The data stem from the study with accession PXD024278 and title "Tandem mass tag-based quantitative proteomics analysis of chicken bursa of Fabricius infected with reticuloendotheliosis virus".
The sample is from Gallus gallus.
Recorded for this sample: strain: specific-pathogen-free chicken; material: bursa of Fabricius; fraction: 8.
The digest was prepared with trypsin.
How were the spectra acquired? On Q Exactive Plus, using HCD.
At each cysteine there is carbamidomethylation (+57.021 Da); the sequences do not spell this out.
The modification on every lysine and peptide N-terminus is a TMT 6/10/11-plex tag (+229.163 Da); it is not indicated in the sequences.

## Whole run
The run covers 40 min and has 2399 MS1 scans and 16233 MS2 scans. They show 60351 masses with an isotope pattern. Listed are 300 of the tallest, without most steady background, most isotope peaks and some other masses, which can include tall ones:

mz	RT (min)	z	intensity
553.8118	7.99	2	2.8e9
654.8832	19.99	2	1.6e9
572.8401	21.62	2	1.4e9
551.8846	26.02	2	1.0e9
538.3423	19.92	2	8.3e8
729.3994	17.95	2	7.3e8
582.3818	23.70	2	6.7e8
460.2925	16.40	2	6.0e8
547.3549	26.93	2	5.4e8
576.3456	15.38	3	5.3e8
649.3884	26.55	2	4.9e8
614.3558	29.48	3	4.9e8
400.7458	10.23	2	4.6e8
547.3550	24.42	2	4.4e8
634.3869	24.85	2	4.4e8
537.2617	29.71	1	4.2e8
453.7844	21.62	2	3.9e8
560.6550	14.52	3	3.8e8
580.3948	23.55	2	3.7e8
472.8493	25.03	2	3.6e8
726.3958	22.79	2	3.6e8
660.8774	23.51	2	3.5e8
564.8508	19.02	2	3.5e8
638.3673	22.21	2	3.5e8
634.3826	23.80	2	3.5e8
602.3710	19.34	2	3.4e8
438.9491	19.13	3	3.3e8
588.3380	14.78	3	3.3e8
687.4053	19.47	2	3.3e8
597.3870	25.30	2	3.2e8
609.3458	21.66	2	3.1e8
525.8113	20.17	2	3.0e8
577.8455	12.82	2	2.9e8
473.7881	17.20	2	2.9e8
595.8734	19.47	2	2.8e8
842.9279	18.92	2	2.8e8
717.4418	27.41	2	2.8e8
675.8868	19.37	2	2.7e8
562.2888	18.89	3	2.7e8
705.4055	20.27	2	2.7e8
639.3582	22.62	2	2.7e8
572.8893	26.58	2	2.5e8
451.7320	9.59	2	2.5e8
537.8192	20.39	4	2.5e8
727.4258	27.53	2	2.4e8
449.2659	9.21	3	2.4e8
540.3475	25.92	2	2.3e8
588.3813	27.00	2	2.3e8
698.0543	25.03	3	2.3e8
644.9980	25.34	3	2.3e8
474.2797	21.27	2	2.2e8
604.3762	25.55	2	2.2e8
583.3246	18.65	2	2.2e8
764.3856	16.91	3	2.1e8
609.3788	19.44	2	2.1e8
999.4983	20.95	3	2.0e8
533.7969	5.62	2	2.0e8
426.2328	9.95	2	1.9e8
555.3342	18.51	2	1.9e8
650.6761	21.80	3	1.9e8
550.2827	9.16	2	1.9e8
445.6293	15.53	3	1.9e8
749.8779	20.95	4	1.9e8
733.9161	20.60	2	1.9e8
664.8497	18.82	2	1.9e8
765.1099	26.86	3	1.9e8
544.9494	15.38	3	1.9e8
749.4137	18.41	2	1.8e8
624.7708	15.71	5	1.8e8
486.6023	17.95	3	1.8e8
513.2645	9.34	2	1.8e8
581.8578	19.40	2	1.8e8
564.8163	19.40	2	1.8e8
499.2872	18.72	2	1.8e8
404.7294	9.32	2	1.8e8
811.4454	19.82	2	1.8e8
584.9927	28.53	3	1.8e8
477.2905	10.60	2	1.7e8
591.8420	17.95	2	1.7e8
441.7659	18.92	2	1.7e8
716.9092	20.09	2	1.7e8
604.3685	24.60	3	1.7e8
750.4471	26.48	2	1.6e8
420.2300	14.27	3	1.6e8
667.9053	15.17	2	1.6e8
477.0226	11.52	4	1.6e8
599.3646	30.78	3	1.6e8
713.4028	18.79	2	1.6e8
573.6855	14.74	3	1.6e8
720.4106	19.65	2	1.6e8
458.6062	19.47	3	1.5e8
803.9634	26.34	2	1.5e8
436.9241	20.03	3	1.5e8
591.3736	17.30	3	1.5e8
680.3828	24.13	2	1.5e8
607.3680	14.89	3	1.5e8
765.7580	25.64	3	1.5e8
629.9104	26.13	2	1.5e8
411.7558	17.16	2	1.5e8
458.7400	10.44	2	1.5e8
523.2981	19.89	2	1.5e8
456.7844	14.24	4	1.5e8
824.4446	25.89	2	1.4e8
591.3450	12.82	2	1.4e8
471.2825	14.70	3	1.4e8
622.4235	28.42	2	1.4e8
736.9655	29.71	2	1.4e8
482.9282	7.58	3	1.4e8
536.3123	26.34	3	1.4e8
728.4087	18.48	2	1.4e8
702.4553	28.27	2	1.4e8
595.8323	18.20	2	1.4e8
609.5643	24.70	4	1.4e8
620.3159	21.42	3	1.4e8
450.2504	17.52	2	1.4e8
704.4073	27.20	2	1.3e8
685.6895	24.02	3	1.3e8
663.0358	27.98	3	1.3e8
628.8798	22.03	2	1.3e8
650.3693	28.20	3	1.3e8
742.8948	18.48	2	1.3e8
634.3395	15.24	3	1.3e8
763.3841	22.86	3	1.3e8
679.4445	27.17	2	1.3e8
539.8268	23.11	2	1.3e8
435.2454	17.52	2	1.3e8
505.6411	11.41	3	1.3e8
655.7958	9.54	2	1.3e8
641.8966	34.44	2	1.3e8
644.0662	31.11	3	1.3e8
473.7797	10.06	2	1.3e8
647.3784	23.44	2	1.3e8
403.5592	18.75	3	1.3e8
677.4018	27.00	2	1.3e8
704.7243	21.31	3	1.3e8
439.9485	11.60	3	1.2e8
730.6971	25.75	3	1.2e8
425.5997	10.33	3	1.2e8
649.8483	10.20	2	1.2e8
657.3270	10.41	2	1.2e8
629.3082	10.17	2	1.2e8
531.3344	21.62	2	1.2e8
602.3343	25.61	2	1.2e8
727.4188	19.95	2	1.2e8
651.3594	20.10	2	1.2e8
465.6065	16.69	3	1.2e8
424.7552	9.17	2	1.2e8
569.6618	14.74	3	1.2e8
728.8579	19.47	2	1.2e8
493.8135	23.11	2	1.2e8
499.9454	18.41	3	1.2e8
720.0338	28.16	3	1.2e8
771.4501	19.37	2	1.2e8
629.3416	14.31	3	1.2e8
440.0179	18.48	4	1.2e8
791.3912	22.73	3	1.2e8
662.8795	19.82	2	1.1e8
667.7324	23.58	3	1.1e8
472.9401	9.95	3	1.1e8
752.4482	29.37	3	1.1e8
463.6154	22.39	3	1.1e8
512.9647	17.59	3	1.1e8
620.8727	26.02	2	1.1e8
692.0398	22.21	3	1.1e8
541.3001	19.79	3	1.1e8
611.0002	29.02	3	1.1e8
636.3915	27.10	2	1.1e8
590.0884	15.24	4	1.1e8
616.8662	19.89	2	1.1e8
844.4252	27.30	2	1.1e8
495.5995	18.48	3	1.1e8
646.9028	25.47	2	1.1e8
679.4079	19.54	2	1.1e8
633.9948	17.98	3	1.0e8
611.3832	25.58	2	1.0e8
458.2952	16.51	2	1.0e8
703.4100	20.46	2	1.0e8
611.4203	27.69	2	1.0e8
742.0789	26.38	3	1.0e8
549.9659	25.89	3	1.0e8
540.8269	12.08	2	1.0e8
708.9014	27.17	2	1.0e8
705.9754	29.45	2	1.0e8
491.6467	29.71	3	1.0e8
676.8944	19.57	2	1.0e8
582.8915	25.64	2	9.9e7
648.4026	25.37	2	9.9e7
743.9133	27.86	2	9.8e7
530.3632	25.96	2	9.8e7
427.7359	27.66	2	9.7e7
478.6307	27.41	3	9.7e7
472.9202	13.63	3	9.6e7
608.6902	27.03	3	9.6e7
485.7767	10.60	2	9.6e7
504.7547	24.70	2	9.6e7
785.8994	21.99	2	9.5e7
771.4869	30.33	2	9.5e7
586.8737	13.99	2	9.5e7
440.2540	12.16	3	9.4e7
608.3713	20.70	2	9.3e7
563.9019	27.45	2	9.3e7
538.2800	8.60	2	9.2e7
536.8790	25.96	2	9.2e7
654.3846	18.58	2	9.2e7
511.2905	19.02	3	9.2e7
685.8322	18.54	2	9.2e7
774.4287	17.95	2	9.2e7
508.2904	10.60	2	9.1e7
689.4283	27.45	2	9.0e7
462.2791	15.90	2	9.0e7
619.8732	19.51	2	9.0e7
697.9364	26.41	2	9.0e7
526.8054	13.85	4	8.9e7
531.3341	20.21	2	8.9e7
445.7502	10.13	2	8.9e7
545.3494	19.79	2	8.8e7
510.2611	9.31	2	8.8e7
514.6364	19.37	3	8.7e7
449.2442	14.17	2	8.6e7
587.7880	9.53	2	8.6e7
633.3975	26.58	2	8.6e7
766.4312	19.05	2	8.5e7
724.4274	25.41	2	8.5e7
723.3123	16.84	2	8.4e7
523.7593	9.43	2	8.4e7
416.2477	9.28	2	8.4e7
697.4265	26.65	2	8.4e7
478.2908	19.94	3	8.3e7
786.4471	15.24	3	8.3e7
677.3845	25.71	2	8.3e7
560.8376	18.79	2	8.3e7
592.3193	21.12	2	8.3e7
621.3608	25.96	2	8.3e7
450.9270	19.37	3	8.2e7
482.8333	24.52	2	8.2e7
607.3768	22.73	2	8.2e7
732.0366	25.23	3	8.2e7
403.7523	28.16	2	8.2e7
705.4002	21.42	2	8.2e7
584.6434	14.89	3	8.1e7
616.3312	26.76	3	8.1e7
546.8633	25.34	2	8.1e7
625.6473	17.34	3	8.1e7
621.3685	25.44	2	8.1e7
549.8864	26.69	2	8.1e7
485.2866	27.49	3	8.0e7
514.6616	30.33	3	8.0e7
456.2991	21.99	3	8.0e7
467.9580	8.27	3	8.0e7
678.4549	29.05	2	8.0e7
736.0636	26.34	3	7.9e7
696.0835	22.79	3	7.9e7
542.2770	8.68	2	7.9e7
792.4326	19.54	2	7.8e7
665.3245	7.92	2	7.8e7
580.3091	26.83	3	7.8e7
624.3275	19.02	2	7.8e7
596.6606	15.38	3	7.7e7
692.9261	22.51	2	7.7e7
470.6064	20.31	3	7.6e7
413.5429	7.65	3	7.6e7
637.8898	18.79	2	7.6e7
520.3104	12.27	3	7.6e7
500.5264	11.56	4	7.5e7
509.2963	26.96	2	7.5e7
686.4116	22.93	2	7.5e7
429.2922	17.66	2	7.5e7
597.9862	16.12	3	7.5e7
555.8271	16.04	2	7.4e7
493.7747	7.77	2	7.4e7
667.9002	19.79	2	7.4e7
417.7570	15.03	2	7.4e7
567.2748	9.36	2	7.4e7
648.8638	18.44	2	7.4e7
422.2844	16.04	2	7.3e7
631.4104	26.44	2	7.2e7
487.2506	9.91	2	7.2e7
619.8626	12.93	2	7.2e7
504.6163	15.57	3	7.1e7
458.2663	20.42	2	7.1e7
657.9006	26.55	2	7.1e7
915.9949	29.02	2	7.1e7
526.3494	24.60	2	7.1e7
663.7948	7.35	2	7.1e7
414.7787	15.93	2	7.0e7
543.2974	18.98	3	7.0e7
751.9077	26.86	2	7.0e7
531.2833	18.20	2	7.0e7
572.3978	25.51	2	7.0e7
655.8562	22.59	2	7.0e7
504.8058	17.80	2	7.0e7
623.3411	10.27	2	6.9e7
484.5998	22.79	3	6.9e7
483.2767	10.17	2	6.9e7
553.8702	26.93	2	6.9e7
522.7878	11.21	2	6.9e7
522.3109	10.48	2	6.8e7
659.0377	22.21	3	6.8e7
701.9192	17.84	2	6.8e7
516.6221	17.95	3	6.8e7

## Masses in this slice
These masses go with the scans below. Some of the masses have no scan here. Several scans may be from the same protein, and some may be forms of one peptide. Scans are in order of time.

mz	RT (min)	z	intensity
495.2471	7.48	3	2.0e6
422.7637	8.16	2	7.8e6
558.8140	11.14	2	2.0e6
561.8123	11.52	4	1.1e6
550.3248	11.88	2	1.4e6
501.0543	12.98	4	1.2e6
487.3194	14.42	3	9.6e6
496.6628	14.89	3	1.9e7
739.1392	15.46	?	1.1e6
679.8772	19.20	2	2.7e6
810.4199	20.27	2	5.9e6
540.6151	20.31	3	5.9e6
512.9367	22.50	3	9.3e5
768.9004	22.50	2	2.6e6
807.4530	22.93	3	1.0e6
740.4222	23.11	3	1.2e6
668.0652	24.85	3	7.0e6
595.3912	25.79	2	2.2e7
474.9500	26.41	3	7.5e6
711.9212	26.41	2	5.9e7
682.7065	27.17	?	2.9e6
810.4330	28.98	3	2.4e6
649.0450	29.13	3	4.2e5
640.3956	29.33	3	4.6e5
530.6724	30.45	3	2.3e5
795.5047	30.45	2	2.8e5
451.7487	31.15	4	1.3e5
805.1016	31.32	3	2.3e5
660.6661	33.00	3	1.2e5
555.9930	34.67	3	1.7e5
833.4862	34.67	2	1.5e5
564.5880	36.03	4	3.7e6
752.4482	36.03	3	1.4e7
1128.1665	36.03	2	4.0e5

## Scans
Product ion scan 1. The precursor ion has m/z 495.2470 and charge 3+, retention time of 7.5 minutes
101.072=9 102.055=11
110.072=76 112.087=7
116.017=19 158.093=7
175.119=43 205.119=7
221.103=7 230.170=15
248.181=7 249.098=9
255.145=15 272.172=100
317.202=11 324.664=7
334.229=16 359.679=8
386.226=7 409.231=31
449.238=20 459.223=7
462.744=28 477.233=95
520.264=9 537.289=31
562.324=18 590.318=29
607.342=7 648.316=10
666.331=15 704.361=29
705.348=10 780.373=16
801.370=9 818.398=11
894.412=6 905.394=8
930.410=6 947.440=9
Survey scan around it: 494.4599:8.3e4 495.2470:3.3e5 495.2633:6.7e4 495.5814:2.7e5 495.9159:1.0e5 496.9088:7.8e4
Marked peaks: Imm-Q 101.072, Imm-E 102.055, Imm-H 110.072, Imm-R-NH3 112.087, y1-NH3 158.093, y1 175.119, y3(2+) 205.119, tag ion 230.170, y2-NH3 255.145, y2 272.172, b1 317.202, y5-H2O(2+) 324.664, y3 409.231, a2 449.238, b2-H2O 459.223, b2 477.233, y4-NH3 520.264, y4 537.289, a3 562.324, b3 590.318, y5-H2O 648.316, y5 666.331, b4 704.361, y6 780.373, b5-NH3 801.370, b5 818.398, y7 894.412, b6-NH3 930.410, b6 947.440
Putative peptide: SCLNNEQHPR
Probability correct: 99%
Other possibilities: none in contention

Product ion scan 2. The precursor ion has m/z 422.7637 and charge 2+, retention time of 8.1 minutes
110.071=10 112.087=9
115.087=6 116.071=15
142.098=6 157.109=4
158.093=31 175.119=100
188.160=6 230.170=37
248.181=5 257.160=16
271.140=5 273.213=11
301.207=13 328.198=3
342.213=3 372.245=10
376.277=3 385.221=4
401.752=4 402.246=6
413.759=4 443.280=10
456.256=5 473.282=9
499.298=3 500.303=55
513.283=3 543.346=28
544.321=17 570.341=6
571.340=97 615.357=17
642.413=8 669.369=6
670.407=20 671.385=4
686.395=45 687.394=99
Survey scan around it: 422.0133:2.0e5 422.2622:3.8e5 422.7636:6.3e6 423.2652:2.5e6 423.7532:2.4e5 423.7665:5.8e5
Marked peaks: Imm-R-NH3 112.087, y1-H2O 157.109, y1-NH3 158.093, y1 175.119, tag ion 230.170, y2-NH3 257.160, AAGA internal 271.140, a1 273.213, b1 301.207, y3-NH3 328.198, b2 372.245, y4-NH3 385.221, y4 402.246, p-H2O(2+) 413.759, b3 443.280, y5-NH3 456.256, y5 473.282, b4 500.303, a5 543.346, y6 544.321, b5 571.340, a6 642.413, b6 670.407
Putative peptide: AAAGAVR
Probability correct: 90%
Other possibilities: none in contention

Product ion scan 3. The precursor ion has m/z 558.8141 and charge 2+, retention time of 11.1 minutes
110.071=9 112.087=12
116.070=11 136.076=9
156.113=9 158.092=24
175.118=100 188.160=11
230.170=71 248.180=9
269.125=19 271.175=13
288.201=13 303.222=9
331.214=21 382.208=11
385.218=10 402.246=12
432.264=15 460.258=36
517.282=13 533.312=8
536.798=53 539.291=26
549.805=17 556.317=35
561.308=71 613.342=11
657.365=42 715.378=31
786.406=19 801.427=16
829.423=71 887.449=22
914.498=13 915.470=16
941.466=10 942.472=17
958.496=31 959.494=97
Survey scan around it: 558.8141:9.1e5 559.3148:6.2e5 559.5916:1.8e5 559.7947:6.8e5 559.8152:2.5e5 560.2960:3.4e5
Marked peaks: Imm-R-NH3 112.087, y1-NH3 158.092, y1 175.118, tag ion 230.170, PGN internal 269.125, y2-NH3 271.175, y2 288.201, a1 303.222, b1 331.214, PGNL internal 382.208, y3-NH3 385.218, y3 402.246, a2 432.264, b2 460.258, a3 533.312, y5-NH3 539.291, p-H2O(2+) 549.805, y5 556.317, b3 561.308, y6 657.365, b5 715.378, y7 786.406, a6 801.427, b6 829.423
Putative peptide: TETPGNLR
Probability correct: 99%
Other possibilities: none in contention

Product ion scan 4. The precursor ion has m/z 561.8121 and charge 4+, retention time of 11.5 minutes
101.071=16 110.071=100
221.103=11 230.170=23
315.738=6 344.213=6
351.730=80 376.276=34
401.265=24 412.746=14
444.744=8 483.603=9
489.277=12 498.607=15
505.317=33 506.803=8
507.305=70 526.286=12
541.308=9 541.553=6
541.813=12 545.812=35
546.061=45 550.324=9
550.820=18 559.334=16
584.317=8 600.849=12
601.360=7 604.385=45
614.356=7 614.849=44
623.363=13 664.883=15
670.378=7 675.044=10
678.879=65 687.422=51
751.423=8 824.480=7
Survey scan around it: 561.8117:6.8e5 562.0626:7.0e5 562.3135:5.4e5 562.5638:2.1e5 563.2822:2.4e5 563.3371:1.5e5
Marked peaks: Imm-Q 101.071, Imm-H 110.071, tag ion 230.170, b2(2+) 351.730, y1 376.276, b3(2+) 401.265, y5-CH4SO(2+) 412.746, y5(2+) 444.744, b9(3+) 498.607, y2 505.317, b5(2+) 507.305, b6-H2O(2+) 541.813, p-CH4SO(4+) 545.812, p-CH4SO(4+)+i 546.061, b6(2+) 550.820, y3 604.385, b7(2+) 614.849, b8(2+) 678.879, y4-CH4SO 687.422, y4 751.423, y5-CH4SO 824.480
Putative peptide: KDVPDSQQHM(ox)VEK
Probability correct: 99%
Other possibilities: none in contention

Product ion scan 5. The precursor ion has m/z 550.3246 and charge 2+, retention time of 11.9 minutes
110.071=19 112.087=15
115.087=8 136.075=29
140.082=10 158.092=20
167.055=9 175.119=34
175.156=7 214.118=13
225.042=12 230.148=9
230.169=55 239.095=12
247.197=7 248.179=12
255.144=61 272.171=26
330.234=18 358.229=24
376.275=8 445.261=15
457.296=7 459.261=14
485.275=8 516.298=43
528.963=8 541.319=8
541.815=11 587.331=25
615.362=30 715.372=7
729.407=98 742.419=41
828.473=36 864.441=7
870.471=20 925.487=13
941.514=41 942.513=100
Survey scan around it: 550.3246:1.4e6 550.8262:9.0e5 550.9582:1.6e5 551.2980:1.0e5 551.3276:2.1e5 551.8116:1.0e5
Marked peaks: Imm-R-NH3 112.087, y1-NH3 158.092, y1 175.119, VN internal 214.118, tag ion 230.169, y2-NH3 255.144, y2 272.171, a1 330.234, b1 358.229, b2 445.261, y4 485.275, b3 516.298, p-H2O(2+) 541.319, p-NH3(2+) 541.815, b4 615.362, b5 729.407, y7 742.419, b6 828.473
Putative peptide: QSAVNVPR
Probability correct: 99%
Other possibilities: none in contention

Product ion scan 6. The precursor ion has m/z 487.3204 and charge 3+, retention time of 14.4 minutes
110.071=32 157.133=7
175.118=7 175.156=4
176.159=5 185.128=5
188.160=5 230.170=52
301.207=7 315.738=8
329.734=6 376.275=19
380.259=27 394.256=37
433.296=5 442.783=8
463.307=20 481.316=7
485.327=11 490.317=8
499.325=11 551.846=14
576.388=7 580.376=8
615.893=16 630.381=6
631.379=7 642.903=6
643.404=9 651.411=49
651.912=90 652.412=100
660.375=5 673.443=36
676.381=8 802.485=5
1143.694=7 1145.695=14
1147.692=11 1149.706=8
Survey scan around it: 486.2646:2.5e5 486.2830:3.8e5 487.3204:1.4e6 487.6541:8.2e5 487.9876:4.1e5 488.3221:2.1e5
Marked peaks: tag ion 230.170, b1 301.207, b2(2+) 329.734, y1 376.275, b3(2+) 394.256, b4(2+) 442.783, y2 463.307, p-H2O(3+) 481.316, b5-H2O(2+) 490.317, b5(2+) 499.325, y3 576.388, y6(2+) 580.376, y4 673.443, y5 802.485
Putative peptide: AKEPLSK
Probability correct: 99%
Other possibilities: none in contention

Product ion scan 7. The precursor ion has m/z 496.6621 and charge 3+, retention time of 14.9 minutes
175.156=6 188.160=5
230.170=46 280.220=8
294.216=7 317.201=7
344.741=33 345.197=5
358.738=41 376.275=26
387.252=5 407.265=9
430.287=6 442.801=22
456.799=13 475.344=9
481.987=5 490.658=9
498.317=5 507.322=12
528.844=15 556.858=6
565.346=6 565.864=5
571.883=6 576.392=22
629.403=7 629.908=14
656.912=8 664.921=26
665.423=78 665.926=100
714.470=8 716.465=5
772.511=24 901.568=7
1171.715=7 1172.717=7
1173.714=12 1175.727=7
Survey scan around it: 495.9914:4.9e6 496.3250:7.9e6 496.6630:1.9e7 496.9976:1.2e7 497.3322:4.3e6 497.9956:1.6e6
Marked peaks: tag ion 230.170, b1(2+) 294.216, b2(2+) 358.738, y1 376.275, b3(2+) 407.265, b4(2+) 456.799, y2 475.344, p-H2O(3+) 490.658, b5-H2O(2+) 498.317, b5(2+) 507.322, b6(2+) 556.858, y3 576.392, b2 716.465, y5 772.511
Putative peptide: KEPVTVK
Probability correct: 99%
Other possibilities: none in contention

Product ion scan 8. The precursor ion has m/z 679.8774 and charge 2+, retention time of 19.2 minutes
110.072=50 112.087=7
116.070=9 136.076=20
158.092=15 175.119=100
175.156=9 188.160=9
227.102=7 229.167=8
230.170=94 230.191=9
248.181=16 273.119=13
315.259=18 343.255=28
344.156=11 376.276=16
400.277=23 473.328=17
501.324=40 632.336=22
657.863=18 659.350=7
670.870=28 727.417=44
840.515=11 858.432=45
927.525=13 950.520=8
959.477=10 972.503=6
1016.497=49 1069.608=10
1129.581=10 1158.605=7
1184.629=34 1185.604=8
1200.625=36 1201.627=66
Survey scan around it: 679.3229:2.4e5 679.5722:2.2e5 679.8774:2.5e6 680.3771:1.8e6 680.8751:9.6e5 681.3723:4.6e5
Marked peaks: Imm-R-NH3 112.087, y1-NH3 158.092, y1 175.119, PE internal 227.102, tag ion 230.170, y2-NH3 273.119, a1 315.259, b1 343.255, y3-NH3 344.156, b2 400.277, a3 473.328, b3 501.324, y6 632.336, p-H2O(2+) 670.870, b5 727.417, y8 858.432, b7 927.525, y9 959.477, y10 1016.497, b9 1069.608, b10 1184.629
Putative peptide: LGTPELSAADR
Probability correct: 99%
Other possibilities: none in contention

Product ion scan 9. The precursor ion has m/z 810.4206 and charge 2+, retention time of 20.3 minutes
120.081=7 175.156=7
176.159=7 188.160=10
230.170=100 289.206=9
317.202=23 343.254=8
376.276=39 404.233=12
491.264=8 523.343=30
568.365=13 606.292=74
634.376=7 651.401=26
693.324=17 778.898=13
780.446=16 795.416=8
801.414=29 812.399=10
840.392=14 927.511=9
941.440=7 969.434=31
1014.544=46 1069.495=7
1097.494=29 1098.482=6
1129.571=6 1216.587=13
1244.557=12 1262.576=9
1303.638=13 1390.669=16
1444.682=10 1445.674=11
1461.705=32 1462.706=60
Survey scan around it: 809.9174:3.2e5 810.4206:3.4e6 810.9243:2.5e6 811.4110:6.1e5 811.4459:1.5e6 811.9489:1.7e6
Marked peaks: Imm-F 120.081, tag ion 230.170, a1 289.206, b1 317.202, y1 376.276, b2 404.233, b3 491.264, y2 523.343, b4 606.292, y3-NH3 634.376, y3 651.401, b5 693.324, y4 780.446, p-H2O(2+) 801.414, a6 812.399, b6 840.392, y5 927.511, a7 941.440, b7 969.434, y6 1014.544, a8 1069.495, b8 1097.494, y7 1129.571, b9 1244.557, y9 1303.638
Putative peptide: SSSDSFEQFK
Probability correct: 99%
Other possibilities: none in contention

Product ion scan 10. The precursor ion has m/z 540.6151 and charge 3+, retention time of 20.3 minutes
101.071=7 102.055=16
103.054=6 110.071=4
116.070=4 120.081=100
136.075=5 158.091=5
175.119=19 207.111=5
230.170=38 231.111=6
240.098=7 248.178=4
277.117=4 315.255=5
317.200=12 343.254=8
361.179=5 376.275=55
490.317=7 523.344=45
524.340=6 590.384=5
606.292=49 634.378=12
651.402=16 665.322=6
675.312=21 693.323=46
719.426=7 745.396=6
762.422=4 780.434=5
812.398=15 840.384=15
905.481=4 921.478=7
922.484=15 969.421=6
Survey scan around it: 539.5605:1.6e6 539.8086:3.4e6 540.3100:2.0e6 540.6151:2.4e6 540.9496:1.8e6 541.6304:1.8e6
The same neutral mass as scan 9, in a different charge state and at about the same time. The peaks in common include that scan's b4, b5, b6, b7, y1, y2, y3 and y4.
Marked peaks: Imm-Q 101.071, Imm-E 102.055, Imm-F 120.081, tag ion 230.170, FE internal 277.117, b1 317.200, y1 376.275, y2 523.344, b4 606.292, y3-NH3 634.378, y3 651.402, b5-H2O 675.312, b5 693.323, y4-H2O 762.422, y4 780.434, a6 812.398, b6 840.384, b7 969.421
Putative peptide: SSSDSFEQFK
Probability correct: 99%
Other possibilities: none in contention

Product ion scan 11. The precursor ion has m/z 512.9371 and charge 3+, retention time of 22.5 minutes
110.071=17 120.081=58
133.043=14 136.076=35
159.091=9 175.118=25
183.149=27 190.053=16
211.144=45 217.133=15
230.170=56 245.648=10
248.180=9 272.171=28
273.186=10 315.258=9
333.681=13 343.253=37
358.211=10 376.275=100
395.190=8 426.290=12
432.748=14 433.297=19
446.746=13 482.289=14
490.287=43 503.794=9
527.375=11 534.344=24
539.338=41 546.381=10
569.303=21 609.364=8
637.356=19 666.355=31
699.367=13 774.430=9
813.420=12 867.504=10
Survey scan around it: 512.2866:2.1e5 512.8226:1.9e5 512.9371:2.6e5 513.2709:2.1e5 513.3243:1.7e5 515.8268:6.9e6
Marked peaks: Imm-F 120.081, Imm-C(cam) 133.043, Imm-Y 136.076, tag ion 230.170, a1 315.258, b1 343.253, y1 376.275, b2-CH4SO 426.290, b2 490.287, y2 539.338, a3 609.364, b3 637.356, y3 699.367, b5-CH4SO 774.430
Putative peptide: LM(ox)FSNCYK
Probability correct: 99%
Other possibilities: none in contention

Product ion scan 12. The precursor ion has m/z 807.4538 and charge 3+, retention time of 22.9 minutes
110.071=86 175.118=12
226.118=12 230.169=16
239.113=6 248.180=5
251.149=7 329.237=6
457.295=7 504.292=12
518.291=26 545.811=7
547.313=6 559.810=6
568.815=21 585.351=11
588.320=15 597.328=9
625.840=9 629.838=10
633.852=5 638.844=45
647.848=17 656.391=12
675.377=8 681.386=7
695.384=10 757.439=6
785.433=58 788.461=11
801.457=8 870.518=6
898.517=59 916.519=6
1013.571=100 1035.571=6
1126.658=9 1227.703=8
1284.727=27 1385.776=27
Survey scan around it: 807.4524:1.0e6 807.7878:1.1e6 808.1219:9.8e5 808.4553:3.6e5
Marked peaks: Imm-H 110.071, y1 175.118, PQ internal 226.118, tag ion 230.169, HT internal 239.113, LH internal 251.149, b1 329.237, b2 457.295, b7(2+) 518.291, y5 547.313, b8-H2O(2+) 559.810, b8(2+) 568.815, b3 585.351, b9-H2O(2+) 588.320, b9(2+) 597.328, b10-H2O(2+) 638.844, b10(2+) 647.848, b4 656.391, y6 675.377, b11-H2O(2+) 695.384, a5 757.439, b5 785.433, y7 788.461, a6 870.518, b6 898.517, y8 916.519, y9 1013.571, b7 1035.571, y10 1126.658, y11 1227.703, y12 1284.727, y13 1385.776
Putative peptide: VQQAELHTGTLPQIQSTALR
Probability correct: 99%
Other possibilities: none in contention

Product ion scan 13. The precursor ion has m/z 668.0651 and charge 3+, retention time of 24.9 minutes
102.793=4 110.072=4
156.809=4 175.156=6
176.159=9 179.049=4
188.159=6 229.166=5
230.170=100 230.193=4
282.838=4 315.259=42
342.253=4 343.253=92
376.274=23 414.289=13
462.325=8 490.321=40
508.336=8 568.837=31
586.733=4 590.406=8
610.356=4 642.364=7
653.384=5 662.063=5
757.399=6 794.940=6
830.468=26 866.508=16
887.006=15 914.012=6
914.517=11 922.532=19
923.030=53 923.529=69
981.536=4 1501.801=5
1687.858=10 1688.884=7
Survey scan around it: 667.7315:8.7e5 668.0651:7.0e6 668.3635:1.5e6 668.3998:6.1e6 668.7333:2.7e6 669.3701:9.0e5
Marked peaks: tag ion 230.170, a1 315.259, b1 343.253, y1 376.274, b2 414.289, b6(2+) 568.837, y3 590.406, b7(2+) 642.364, p-H2O(3+) 662.063, y9(2+) 794.940, y10(2+) 830.468, y5 866.508, y6 981.536
Putative peptide: IAYSKDFETLK
Probability correct: 99%
Other possibilities: none in contention

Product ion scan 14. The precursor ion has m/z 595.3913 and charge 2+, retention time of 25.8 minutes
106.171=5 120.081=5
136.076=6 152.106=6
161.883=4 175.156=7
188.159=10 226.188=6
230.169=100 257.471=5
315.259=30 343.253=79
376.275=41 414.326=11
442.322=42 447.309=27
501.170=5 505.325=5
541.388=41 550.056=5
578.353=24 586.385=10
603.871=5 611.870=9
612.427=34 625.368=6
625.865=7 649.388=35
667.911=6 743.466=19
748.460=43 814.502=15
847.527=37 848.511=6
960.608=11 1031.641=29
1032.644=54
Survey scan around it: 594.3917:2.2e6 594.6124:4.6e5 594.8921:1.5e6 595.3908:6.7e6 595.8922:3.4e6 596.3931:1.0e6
Marked peaks: tag ion 230.169, a1 315.259, b1 343.253, y1 376.275, a2 414.326, b2 442.322, y2 447.309, b3 541.388, y3 578.353, p-H2O(2+) 586.385, b4 612.427, y4 649.388, b5 743.466, y5 748.460, b6 814.502, y6 847.527
Putative peptide: LVVAMAK
Probability correct: 99%
Other possibilities: none in contention

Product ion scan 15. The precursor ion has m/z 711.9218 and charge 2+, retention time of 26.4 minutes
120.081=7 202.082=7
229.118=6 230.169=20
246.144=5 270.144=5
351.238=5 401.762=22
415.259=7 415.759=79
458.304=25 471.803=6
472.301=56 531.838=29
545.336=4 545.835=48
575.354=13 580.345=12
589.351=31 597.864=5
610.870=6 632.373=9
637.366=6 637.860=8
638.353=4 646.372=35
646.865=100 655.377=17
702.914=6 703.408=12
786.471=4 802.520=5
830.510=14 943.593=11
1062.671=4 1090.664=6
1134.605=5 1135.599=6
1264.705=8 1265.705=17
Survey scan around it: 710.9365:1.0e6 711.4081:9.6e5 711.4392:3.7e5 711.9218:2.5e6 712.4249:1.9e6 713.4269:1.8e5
Marked peaks: Imm-F 120.081, y2-NH3 229.118, tag ion 230.169, y2 246.144, b4(2+) 472.301, b5(2+) 545.835, b6-H2O(2+) 580.345, b6(2+) 589.351, b7-H2O(2+) 637.366, b7-NH3(2+) 637.860, b7(2+) 646.372, p-H2O(2+) 702.914, p-NH3(2+) 703.408, a3 802.520, b3 830.510, b4 943.593, a5 1062.671, b5 1090.664
Putative peptide: KNELFSNL
Probability correct: 99%
Other possibilities: none in contention

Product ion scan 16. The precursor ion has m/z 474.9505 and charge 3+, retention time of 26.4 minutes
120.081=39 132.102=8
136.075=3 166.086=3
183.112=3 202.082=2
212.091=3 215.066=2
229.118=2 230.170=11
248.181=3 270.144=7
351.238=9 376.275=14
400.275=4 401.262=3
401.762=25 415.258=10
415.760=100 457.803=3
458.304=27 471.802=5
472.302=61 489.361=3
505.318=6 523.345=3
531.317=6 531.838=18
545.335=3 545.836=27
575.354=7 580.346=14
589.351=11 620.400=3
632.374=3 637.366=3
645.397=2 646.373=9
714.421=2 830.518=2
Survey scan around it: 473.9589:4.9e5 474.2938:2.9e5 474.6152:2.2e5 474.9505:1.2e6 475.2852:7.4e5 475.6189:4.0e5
Same neutral mass as scan 15, in a different charge state and at about the same time. The peaks in common include scan 15's b3, b4(2+), b5(2+), b6(2+) and b7(2+).
Marked peaks: Imm-F 120.081, y1 132.102, SN internal 202.082, y2-NH3 229.118, tag ion 230.170, b2(2+) 351.238, b3(2+) 415.760, b4(2+) 472.302, b5(2+) 545.836, b6-H2O(2+) 580.346, b6(2+) 589.351, b7-H2O(2+) 637.366, b7(2+) 646.373, b3 830.518
Putative peptide: KNELFSNL
Probability correct: 99%
Other possibilities: none in contention

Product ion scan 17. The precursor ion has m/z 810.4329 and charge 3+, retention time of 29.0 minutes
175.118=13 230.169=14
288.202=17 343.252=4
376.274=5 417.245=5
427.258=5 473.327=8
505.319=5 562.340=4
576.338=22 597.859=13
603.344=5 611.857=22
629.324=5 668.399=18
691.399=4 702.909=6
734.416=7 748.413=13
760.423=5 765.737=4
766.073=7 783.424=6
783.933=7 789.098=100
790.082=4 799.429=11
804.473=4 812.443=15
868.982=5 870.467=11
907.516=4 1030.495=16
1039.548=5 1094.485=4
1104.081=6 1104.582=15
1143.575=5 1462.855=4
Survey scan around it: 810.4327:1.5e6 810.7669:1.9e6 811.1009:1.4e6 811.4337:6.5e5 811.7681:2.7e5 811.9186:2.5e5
Marked peaks: y1 175.118, tag ion 230.169, y2 288.202, b1 343.252, y3 417.245, b5(2+) 427.258, b8(2+) 576.338, b9-NH3(2+) 603.344, b9(2+) 611.857, y5-CH4SO 629.324, b10(2+) 668.399, b11(2+) 748.413, b12(2+) 783.933, p-CH4SO(3+) 789.098, y7-CH4SO 799.429, b13(2+) 812.443, b14(2+) 868.982, y8-CH4SO 870.467, b6-NH3 907.516, y9-CH4SO 1030.495, y9 1094.485, y10-CH4SO 1143.575
Putative peptide: LQRPEALNALCAGLM(ox)EELR
Probability correct: 99%
Other possibilities: none in contention

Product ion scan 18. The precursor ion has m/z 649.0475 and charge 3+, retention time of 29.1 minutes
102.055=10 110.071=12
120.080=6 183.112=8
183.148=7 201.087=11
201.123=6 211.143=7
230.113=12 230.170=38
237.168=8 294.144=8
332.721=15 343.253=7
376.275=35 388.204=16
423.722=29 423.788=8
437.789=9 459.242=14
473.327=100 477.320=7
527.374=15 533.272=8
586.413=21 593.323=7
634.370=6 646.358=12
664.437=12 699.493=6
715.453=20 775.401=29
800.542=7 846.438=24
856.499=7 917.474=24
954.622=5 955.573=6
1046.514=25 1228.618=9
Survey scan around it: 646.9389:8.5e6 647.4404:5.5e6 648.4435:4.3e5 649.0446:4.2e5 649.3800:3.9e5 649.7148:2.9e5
Marked peaks: Imm-E 102.055, VT-H2O internal 183.112, LP-CO internal 183.148, EA internal 201.087, VT internal 201.123, LP internal 211.143, tag ion 230.170, y2(2+) 237.168, y1 376.275, y2 473.327, b3 533.272, y3 586.413, b4 646.358, y4 699.493, b5 775.401, y5 800.542, b6 846.438, b7 917.474, b8 1046.514, b10-H2O 1228.618
Putative peptide: DSTIEAAEVTILPK
Probability correct: 99%
Other possibilities: none in contention

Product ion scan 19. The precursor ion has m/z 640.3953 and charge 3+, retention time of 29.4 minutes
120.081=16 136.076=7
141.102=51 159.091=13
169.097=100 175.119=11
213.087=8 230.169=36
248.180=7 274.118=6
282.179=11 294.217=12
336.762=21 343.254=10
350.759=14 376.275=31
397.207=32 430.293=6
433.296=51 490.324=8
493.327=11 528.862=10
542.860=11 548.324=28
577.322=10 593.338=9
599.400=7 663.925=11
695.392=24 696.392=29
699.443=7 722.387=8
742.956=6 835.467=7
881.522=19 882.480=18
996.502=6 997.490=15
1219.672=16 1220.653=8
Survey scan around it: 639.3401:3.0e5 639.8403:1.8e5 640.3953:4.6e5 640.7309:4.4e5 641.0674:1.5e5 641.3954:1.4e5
Marked peaks: Imm-F 120.081, y1 175.119, tag ion 230.169, b1(2+) 294.217, b2(2+) 350.759, b5(2+) 493.327, b6(2+) 542.860, y5 593.338, b7(2+) 599.400, b8(2+) 663.925, b9(2+) 699.443, y6 722.387, b10(2+) 742.956, y7 835.467, y11 1219.672
Putative peptide: KIPTSVIEASIFR
Probability correct: 99%
Other possibilities: none in contention

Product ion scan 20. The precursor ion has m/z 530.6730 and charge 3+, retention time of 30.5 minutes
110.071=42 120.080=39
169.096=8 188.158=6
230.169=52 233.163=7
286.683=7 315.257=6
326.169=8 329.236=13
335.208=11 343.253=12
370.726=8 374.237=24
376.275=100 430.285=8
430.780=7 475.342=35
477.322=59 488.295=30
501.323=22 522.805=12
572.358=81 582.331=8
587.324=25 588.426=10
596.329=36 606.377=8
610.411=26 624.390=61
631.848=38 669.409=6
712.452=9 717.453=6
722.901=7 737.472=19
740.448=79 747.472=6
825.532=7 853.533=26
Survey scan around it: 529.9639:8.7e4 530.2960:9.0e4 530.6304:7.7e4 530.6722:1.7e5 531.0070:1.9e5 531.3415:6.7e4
Marked peaks: Imm-F 120.080, AP internal 169.096, tag ion 230.169, b1 329.236, y1 376.275, b2 430.285, y2 477.322, b3 501.323, b4 572.358, y3-H2O 606.377, y3 624.390, b5 669.409, a6 712.452, y4 737.472, b6 740.448, a7 825.532, b7 853.533
Putative peptide: VTAAPAIIFTK
Probability correct: 99%
Other possibilities: none in contention

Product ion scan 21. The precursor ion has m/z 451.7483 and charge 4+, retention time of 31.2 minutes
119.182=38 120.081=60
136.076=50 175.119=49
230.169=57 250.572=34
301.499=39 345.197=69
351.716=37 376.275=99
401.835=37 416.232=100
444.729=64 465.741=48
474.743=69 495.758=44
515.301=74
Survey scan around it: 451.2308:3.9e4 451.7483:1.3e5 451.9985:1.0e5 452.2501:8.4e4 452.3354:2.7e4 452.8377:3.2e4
Marked peaks: none
Putative peptide: none found

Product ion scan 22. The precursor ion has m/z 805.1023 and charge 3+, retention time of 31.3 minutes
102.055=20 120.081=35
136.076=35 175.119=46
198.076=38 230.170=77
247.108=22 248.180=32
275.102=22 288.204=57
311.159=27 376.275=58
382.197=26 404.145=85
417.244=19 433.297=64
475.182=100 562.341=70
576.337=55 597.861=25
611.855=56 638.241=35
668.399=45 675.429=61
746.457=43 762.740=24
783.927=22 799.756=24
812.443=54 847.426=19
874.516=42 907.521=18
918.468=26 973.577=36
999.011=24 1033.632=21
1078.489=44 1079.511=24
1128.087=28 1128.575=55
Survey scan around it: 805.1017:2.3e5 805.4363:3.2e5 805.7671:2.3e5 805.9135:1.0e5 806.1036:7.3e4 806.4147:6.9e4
Compared with scan 17, this peptide measures about 15.99 Da lighter. Recurring here: scan 17's b8(2+), b9(2+), b10(2+), b12(2+), b13(2+), y1, y2 and y3. Shifted by that mass: scan 17's y9 to 1078.489.
Marked peaks: Imm-E 102.055, y1 175.119, tag ion 230.170, y2 288.204, y3 417.244, b8(2+) 576.337, b9(2+) 611.855, b10(2+) 668.399, b12(2+) 783.927, b13(2+) 812.443, y7 847.426, b6-NH3 907.521, y8 918.468, b16(2+) 999.011, y9 1078.489
Putative peptide: LQRPEALNALCAGLMEELR
Probability correct: 99%
Other possibilities: none in contention

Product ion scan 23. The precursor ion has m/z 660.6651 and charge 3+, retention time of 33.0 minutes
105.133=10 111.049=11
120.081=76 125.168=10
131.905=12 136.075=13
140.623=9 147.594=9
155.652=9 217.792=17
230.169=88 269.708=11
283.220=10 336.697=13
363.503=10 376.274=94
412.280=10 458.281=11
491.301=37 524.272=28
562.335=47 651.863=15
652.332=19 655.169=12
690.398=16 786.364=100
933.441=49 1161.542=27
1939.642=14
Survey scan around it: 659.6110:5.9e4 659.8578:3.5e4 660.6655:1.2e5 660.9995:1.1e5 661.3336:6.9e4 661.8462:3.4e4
Marked peaks: Imm-F 120.081, Imm-Y 136.075, tag ion 230.169, y4-H2O(2+) 336.697, y1 376.274, y2 491.301, b2 524.272, y3 562.335, y4 690.398, b4 786.364, b5 933.441, b7 1161.542
Putative peptide: YMFDFLDEQADK
Probability correct: 99%
Other possibilities: none in contention

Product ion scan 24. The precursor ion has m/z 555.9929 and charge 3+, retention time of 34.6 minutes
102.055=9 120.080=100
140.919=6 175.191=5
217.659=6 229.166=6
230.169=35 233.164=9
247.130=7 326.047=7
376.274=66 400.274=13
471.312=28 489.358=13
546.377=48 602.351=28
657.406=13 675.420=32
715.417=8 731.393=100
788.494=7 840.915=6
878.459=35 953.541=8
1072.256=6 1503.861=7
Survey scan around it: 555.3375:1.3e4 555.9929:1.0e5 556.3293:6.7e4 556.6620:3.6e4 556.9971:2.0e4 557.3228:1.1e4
Marked peaks: Imm-E 102.055, Imm-F 120.080, tag ion 230.169, y1 376.274, b2 400.274, b3 471.312, y2 489.358, y3 546.377, b4 602.351, y4-H2O 657.406, y4 675.420, b5 731.393, b6 878.459
Putative peptide: AVAMEFLEGLK
Probability correct: 99%
Other possibilities: none in contention

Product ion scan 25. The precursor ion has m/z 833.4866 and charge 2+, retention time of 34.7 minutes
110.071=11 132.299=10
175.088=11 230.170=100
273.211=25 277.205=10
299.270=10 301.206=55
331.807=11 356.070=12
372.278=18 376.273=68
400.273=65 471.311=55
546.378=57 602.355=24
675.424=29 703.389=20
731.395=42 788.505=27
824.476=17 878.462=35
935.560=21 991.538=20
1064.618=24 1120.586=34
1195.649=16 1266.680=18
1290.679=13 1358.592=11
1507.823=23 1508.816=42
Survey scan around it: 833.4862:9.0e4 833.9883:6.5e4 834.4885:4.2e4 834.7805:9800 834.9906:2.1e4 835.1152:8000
Same neutral mass as scan 24, in a different charge state and at about the same time. Recurring here: that scan's b2, b3, b4, b5, b6, y1, y3 and y4.
Marked peaks: tag ion 230.170, a1 273.211, b1 301.206, a2 372.278, y1 376.273, b2 400.273, b3 471.311, y3 546.378, b4 602.355, y4 675.424, b5 731.395, y5 788.505, p-H2O(2+) 824.476, b6 878.462, y6 935.560, b7 991.538, y7 1064.618, b8 1120.586, y8 1195.649, y9 1266.680, b10 1290.679
Putative peptide: AVAMEFLEGLK
Probability correct: 99%
Other possibilities: none in contention

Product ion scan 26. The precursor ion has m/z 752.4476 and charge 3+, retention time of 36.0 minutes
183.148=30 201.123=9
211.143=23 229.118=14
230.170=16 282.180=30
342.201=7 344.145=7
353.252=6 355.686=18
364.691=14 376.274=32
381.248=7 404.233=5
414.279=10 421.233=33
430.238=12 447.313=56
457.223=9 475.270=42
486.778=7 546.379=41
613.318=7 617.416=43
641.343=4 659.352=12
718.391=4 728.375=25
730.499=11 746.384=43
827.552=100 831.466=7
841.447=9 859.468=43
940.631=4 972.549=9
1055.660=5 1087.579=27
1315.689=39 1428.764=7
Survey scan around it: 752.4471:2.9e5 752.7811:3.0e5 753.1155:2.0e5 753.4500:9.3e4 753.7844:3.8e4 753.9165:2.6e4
Marked peaks: IP-CO internal 183.148, SL internal 201.123, IP internal 211.143, LD internal 229.118, tag ion 230.170, PLA internal 282.180, LLD internal 342.201, DLD internal 344.145, y1 376.274, PLAV internal 381.248, b2 404.233, y6(2+) 414.279, y2 447.313, b3 475.270, y3 546.379, PSSLLD internal 613.318, y4 617.416, b5-H2O 641.343, b5 659.352, a6 718.391, b6-H2O 728.375, y5 730.499, b6 746.384, y6 827.552, b7 859.468, y7 940.631, b8 972.549, y8 1055.660, b9 1087.579, b11 1315.689, b12 1428.764
Putative peptide: SSAPSSLLDLDIPLAVAK
Probability correct: 99%
Other possibilities: none in contention

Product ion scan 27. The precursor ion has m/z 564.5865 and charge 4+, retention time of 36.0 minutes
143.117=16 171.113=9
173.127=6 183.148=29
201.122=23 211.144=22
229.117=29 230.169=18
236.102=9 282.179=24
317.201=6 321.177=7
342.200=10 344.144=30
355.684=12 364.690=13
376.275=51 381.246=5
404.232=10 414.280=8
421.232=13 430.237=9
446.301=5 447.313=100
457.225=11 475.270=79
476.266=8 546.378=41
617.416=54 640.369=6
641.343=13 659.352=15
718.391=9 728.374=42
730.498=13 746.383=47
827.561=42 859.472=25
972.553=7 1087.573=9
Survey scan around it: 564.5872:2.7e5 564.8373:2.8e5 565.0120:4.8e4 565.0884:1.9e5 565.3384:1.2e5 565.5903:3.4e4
The same neutral mass as scan 26, in a different charge state and at about the same time. The peaks in common include scan 26's b9, y1, y2, y3, y4, y5, y6 and y6(2+).
Marked peaks: AV-CO internal 143.117, AV internal 171.113, SL-CO internal 173.127, IP-CO internal 183.148, SL internal 201.122, IP internal 211.144, LD internal 229.117, tag ion 230.169, PLA internal 282.179, b1 317.201, LLD internal 342.200, DLD internal 344.144, y1 376.275, PLAV internal 381.246, b2 404.232, y6(2+) 414.280, y2 447.313, LDLD internal 457.225, b3 475.270, y3 546.378, y4 617.416, b5-H2O 641.343, b5 659.352, a6 718.391, b6-H2O 728.374, y5 730.498, b6 746.383, y6 827.561, b7 859.472, b8 972.553, b9 1087.573
Putative peptide: SSAPSSLLDLDIPLAVAK
Probability correct: 99%
Other possibilities: none in contention

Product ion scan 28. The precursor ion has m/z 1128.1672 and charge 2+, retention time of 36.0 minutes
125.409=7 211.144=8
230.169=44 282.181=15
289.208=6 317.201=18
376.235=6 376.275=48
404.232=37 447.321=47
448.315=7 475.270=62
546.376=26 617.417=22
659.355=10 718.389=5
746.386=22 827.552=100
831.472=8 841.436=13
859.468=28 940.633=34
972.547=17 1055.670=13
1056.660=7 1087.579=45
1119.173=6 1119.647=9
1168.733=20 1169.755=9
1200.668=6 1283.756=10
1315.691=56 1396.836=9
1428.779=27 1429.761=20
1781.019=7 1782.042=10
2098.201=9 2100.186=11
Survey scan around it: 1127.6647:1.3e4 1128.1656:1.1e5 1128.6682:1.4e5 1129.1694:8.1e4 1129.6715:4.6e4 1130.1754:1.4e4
The same neutral mass as scan 26, at another charge and at about the same time. Recurring here: scan 26's b11, b12, y1, y3, y4, y6, y7 and y8.
Marked peaks: IP internal 211.144, tag ion 230.169, PLA internal 282.181, a1 289.208, b1 317.201, a2 376.235, y1 376.275, b2 404.232, b3 475.270, y3 546.376, y4 617.417, b5 659.355, a6 718.389, b6 746.386, y6 827.552, a7 831.472, b7 859.468, y7 940.633, b8 972.547, y8 1055.670, b9 1087.579, p-H2O(2+) 1119.173, p-NH3(2+) 1119.647, y9 1168.733, b10 1200.668, y10 1283.756, b11 1315.691, y11 1396.836, b12 1428.779
Putative peptide: SSAPSSLLDLDIPLAVAK
Probability correct: 99%
Other possibilities: none in contention

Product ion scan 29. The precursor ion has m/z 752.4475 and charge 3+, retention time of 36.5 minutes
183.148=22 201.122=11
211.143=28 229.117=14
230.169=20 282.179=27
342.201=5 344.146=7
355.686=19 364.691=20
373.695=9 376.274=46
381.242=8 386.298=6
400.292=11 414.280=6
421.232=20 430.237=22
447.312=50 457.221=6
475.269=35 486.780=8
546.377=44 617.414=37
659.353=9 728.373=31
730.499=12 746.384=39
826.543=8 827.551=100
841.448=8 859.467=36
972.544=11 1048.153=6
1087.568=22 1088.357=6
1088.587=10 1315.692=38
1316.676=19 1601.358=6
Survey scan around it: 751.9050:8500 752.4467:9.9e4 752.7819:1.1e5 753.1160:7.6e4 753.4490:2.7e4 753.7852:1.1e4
The same precursor as scan 26. The peaks in common include scan 26's b11, y1, y2, y3, y4, y5, y6 and y6(2+).
Marked peaks: IP-CO internal 183.148, SL internal 201.122, IP internal 211.143, LD internal 229.117, tag ion 230.169, PLA internal 282.179, LLD internal 342.201, DLD internal 344.146, y1 376.274, y6(2+) 414.280, y2 447.312, b3 475.269, y3 546.377, y4 617.414, b5 659.353, b6-H2O 728.373, y5 730.499, b6 746.384, y6 827.551, b7-H2O 841.448, b7 859.467, b8 972.544, b9 1087.568, b11 1315.692
Putative peptide: SSAPSSLLDLDIPLAVAK
Probability correct: 99%
Other possibilities: none in contention

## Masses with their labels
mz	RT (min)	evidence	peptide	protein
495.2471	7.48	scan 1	SCLNNEQHPR	BIRC8
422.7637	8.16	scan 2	AAAGAVR	NHERF1
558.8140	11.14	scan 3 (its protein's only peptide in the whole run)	TETPGNLR	WDR59 (rests on one peptide)
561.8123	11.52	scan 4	KDVPDSQQHM(ox)VEK	BRD4
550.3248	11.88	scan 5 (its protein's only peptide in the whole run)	QSAVNVPR	PTPN23 (rests on one peptide)
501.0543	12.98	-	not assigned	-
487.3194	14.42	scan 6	AKEPLSK	BRD4
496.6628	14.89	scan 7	KEPVTVK	BRD4
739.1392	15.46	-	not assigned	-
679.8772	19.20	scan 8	LGTPELSAADR	ACAC
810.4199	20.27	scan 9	SSSDSFEQFK	BRD4
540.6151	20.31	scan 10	SSSDSFEQFK	BRD4
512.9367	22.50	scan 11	LM(ox)FSNCYK	BRD4
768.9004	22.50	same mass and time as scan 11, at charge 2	LM(ox)FSNCYK	BRD4
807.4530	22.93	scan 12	VQQAELHTGTLPQIQSTALR	ACAC
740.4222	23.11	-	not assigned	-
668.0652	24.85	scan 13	IAYSKDFETLK	Glutathione S-transferase class-mu 26 kDa isozyme (P08515)
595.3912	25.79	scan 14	LVVAMAK	ECHS1
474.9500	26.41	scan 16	KNELFSNL	NHERF1
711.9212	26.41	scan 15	KNELFSNL	NHERF1
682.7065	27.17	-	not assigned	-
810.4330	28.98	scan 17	LQRPEALNALCAGLM(ox)EELR	ECHS1
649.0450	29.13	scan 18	DSTIEAAEVTILPK	BIRC8
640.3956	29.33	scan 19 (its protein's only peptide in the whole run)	KIPTSVIEASIFR	FANCA (rests on one peptide)
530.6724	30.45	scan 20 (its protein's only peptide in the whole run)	VTAAPAIIFTK	VPS13B (rests on one peptide)
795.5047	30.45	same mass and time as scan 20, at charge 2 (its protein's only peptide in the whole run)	VTAAPAIIFTK	VPS13B (rests on one peptide)
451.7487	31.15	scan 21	not assigned	-
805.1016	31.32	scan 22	LQRPEALNALCAGLMEELR	ECHS1
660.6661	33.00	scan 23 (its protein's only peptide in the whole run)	YMFDFLDEQADK	PLXNA1 (rests on one peptide)
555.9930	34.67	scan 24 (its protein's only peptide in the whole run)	AVAMEFLEGLK	TSSC4 (rests on one peptide)
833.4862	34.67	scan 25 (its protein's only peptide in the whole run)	AVAMEFLEGLK	TSSC4 (rests on one peptide)
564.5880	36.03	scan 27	SSAPSSLLDLDIPLAVAK	NHERF1
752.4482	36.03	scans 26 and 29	SSAPSSLLDLDIPLAVAK	NHERF1
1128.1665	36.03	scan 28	SSAPSSLLDLDIPLAVAK	NHERF1

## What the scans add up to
- Scans 1 and 18: 2 peptides of E3 ubiquitin-protein ligase XIAP (BIRC8, A0A8V0YRF2). These scans cover residues 248-257 and 349-362 of its 493 residues.
- Scans 2, 15, 16, 26, 27, 28 and 29: 3 peptides of Na(+)/H(+) exchange regulatory cofactor NHE-RF1 (NHERF1, Q5ZM14). These scans cover residues 80-86, 289-306 and 326-333 of its 333 residues.
- Scans 4, 6, 7, 9, 10 and 11: 5 peptides of Bromodomain containing 4 (BRD4, A0A8V0XER3). These scans cover residues 349-361, 439-446, 580-586, 602-608 and 1218-1227 of its 1378 residues.
- Scans 8 and 12: 2 peptides of Acetyl-CoA carboxylase (ACAC, P11029). These scans cover residues 826-845 and 2128-2138 of its 2324 residues.
- Scans 14, 17 and 22: 2 peptides of Enoyl-CoA hydratase, mitochondrial (ECHS1, A0A8V0ZNU3). These scans cover residues 63-81 and 277-283 of its 332 residues.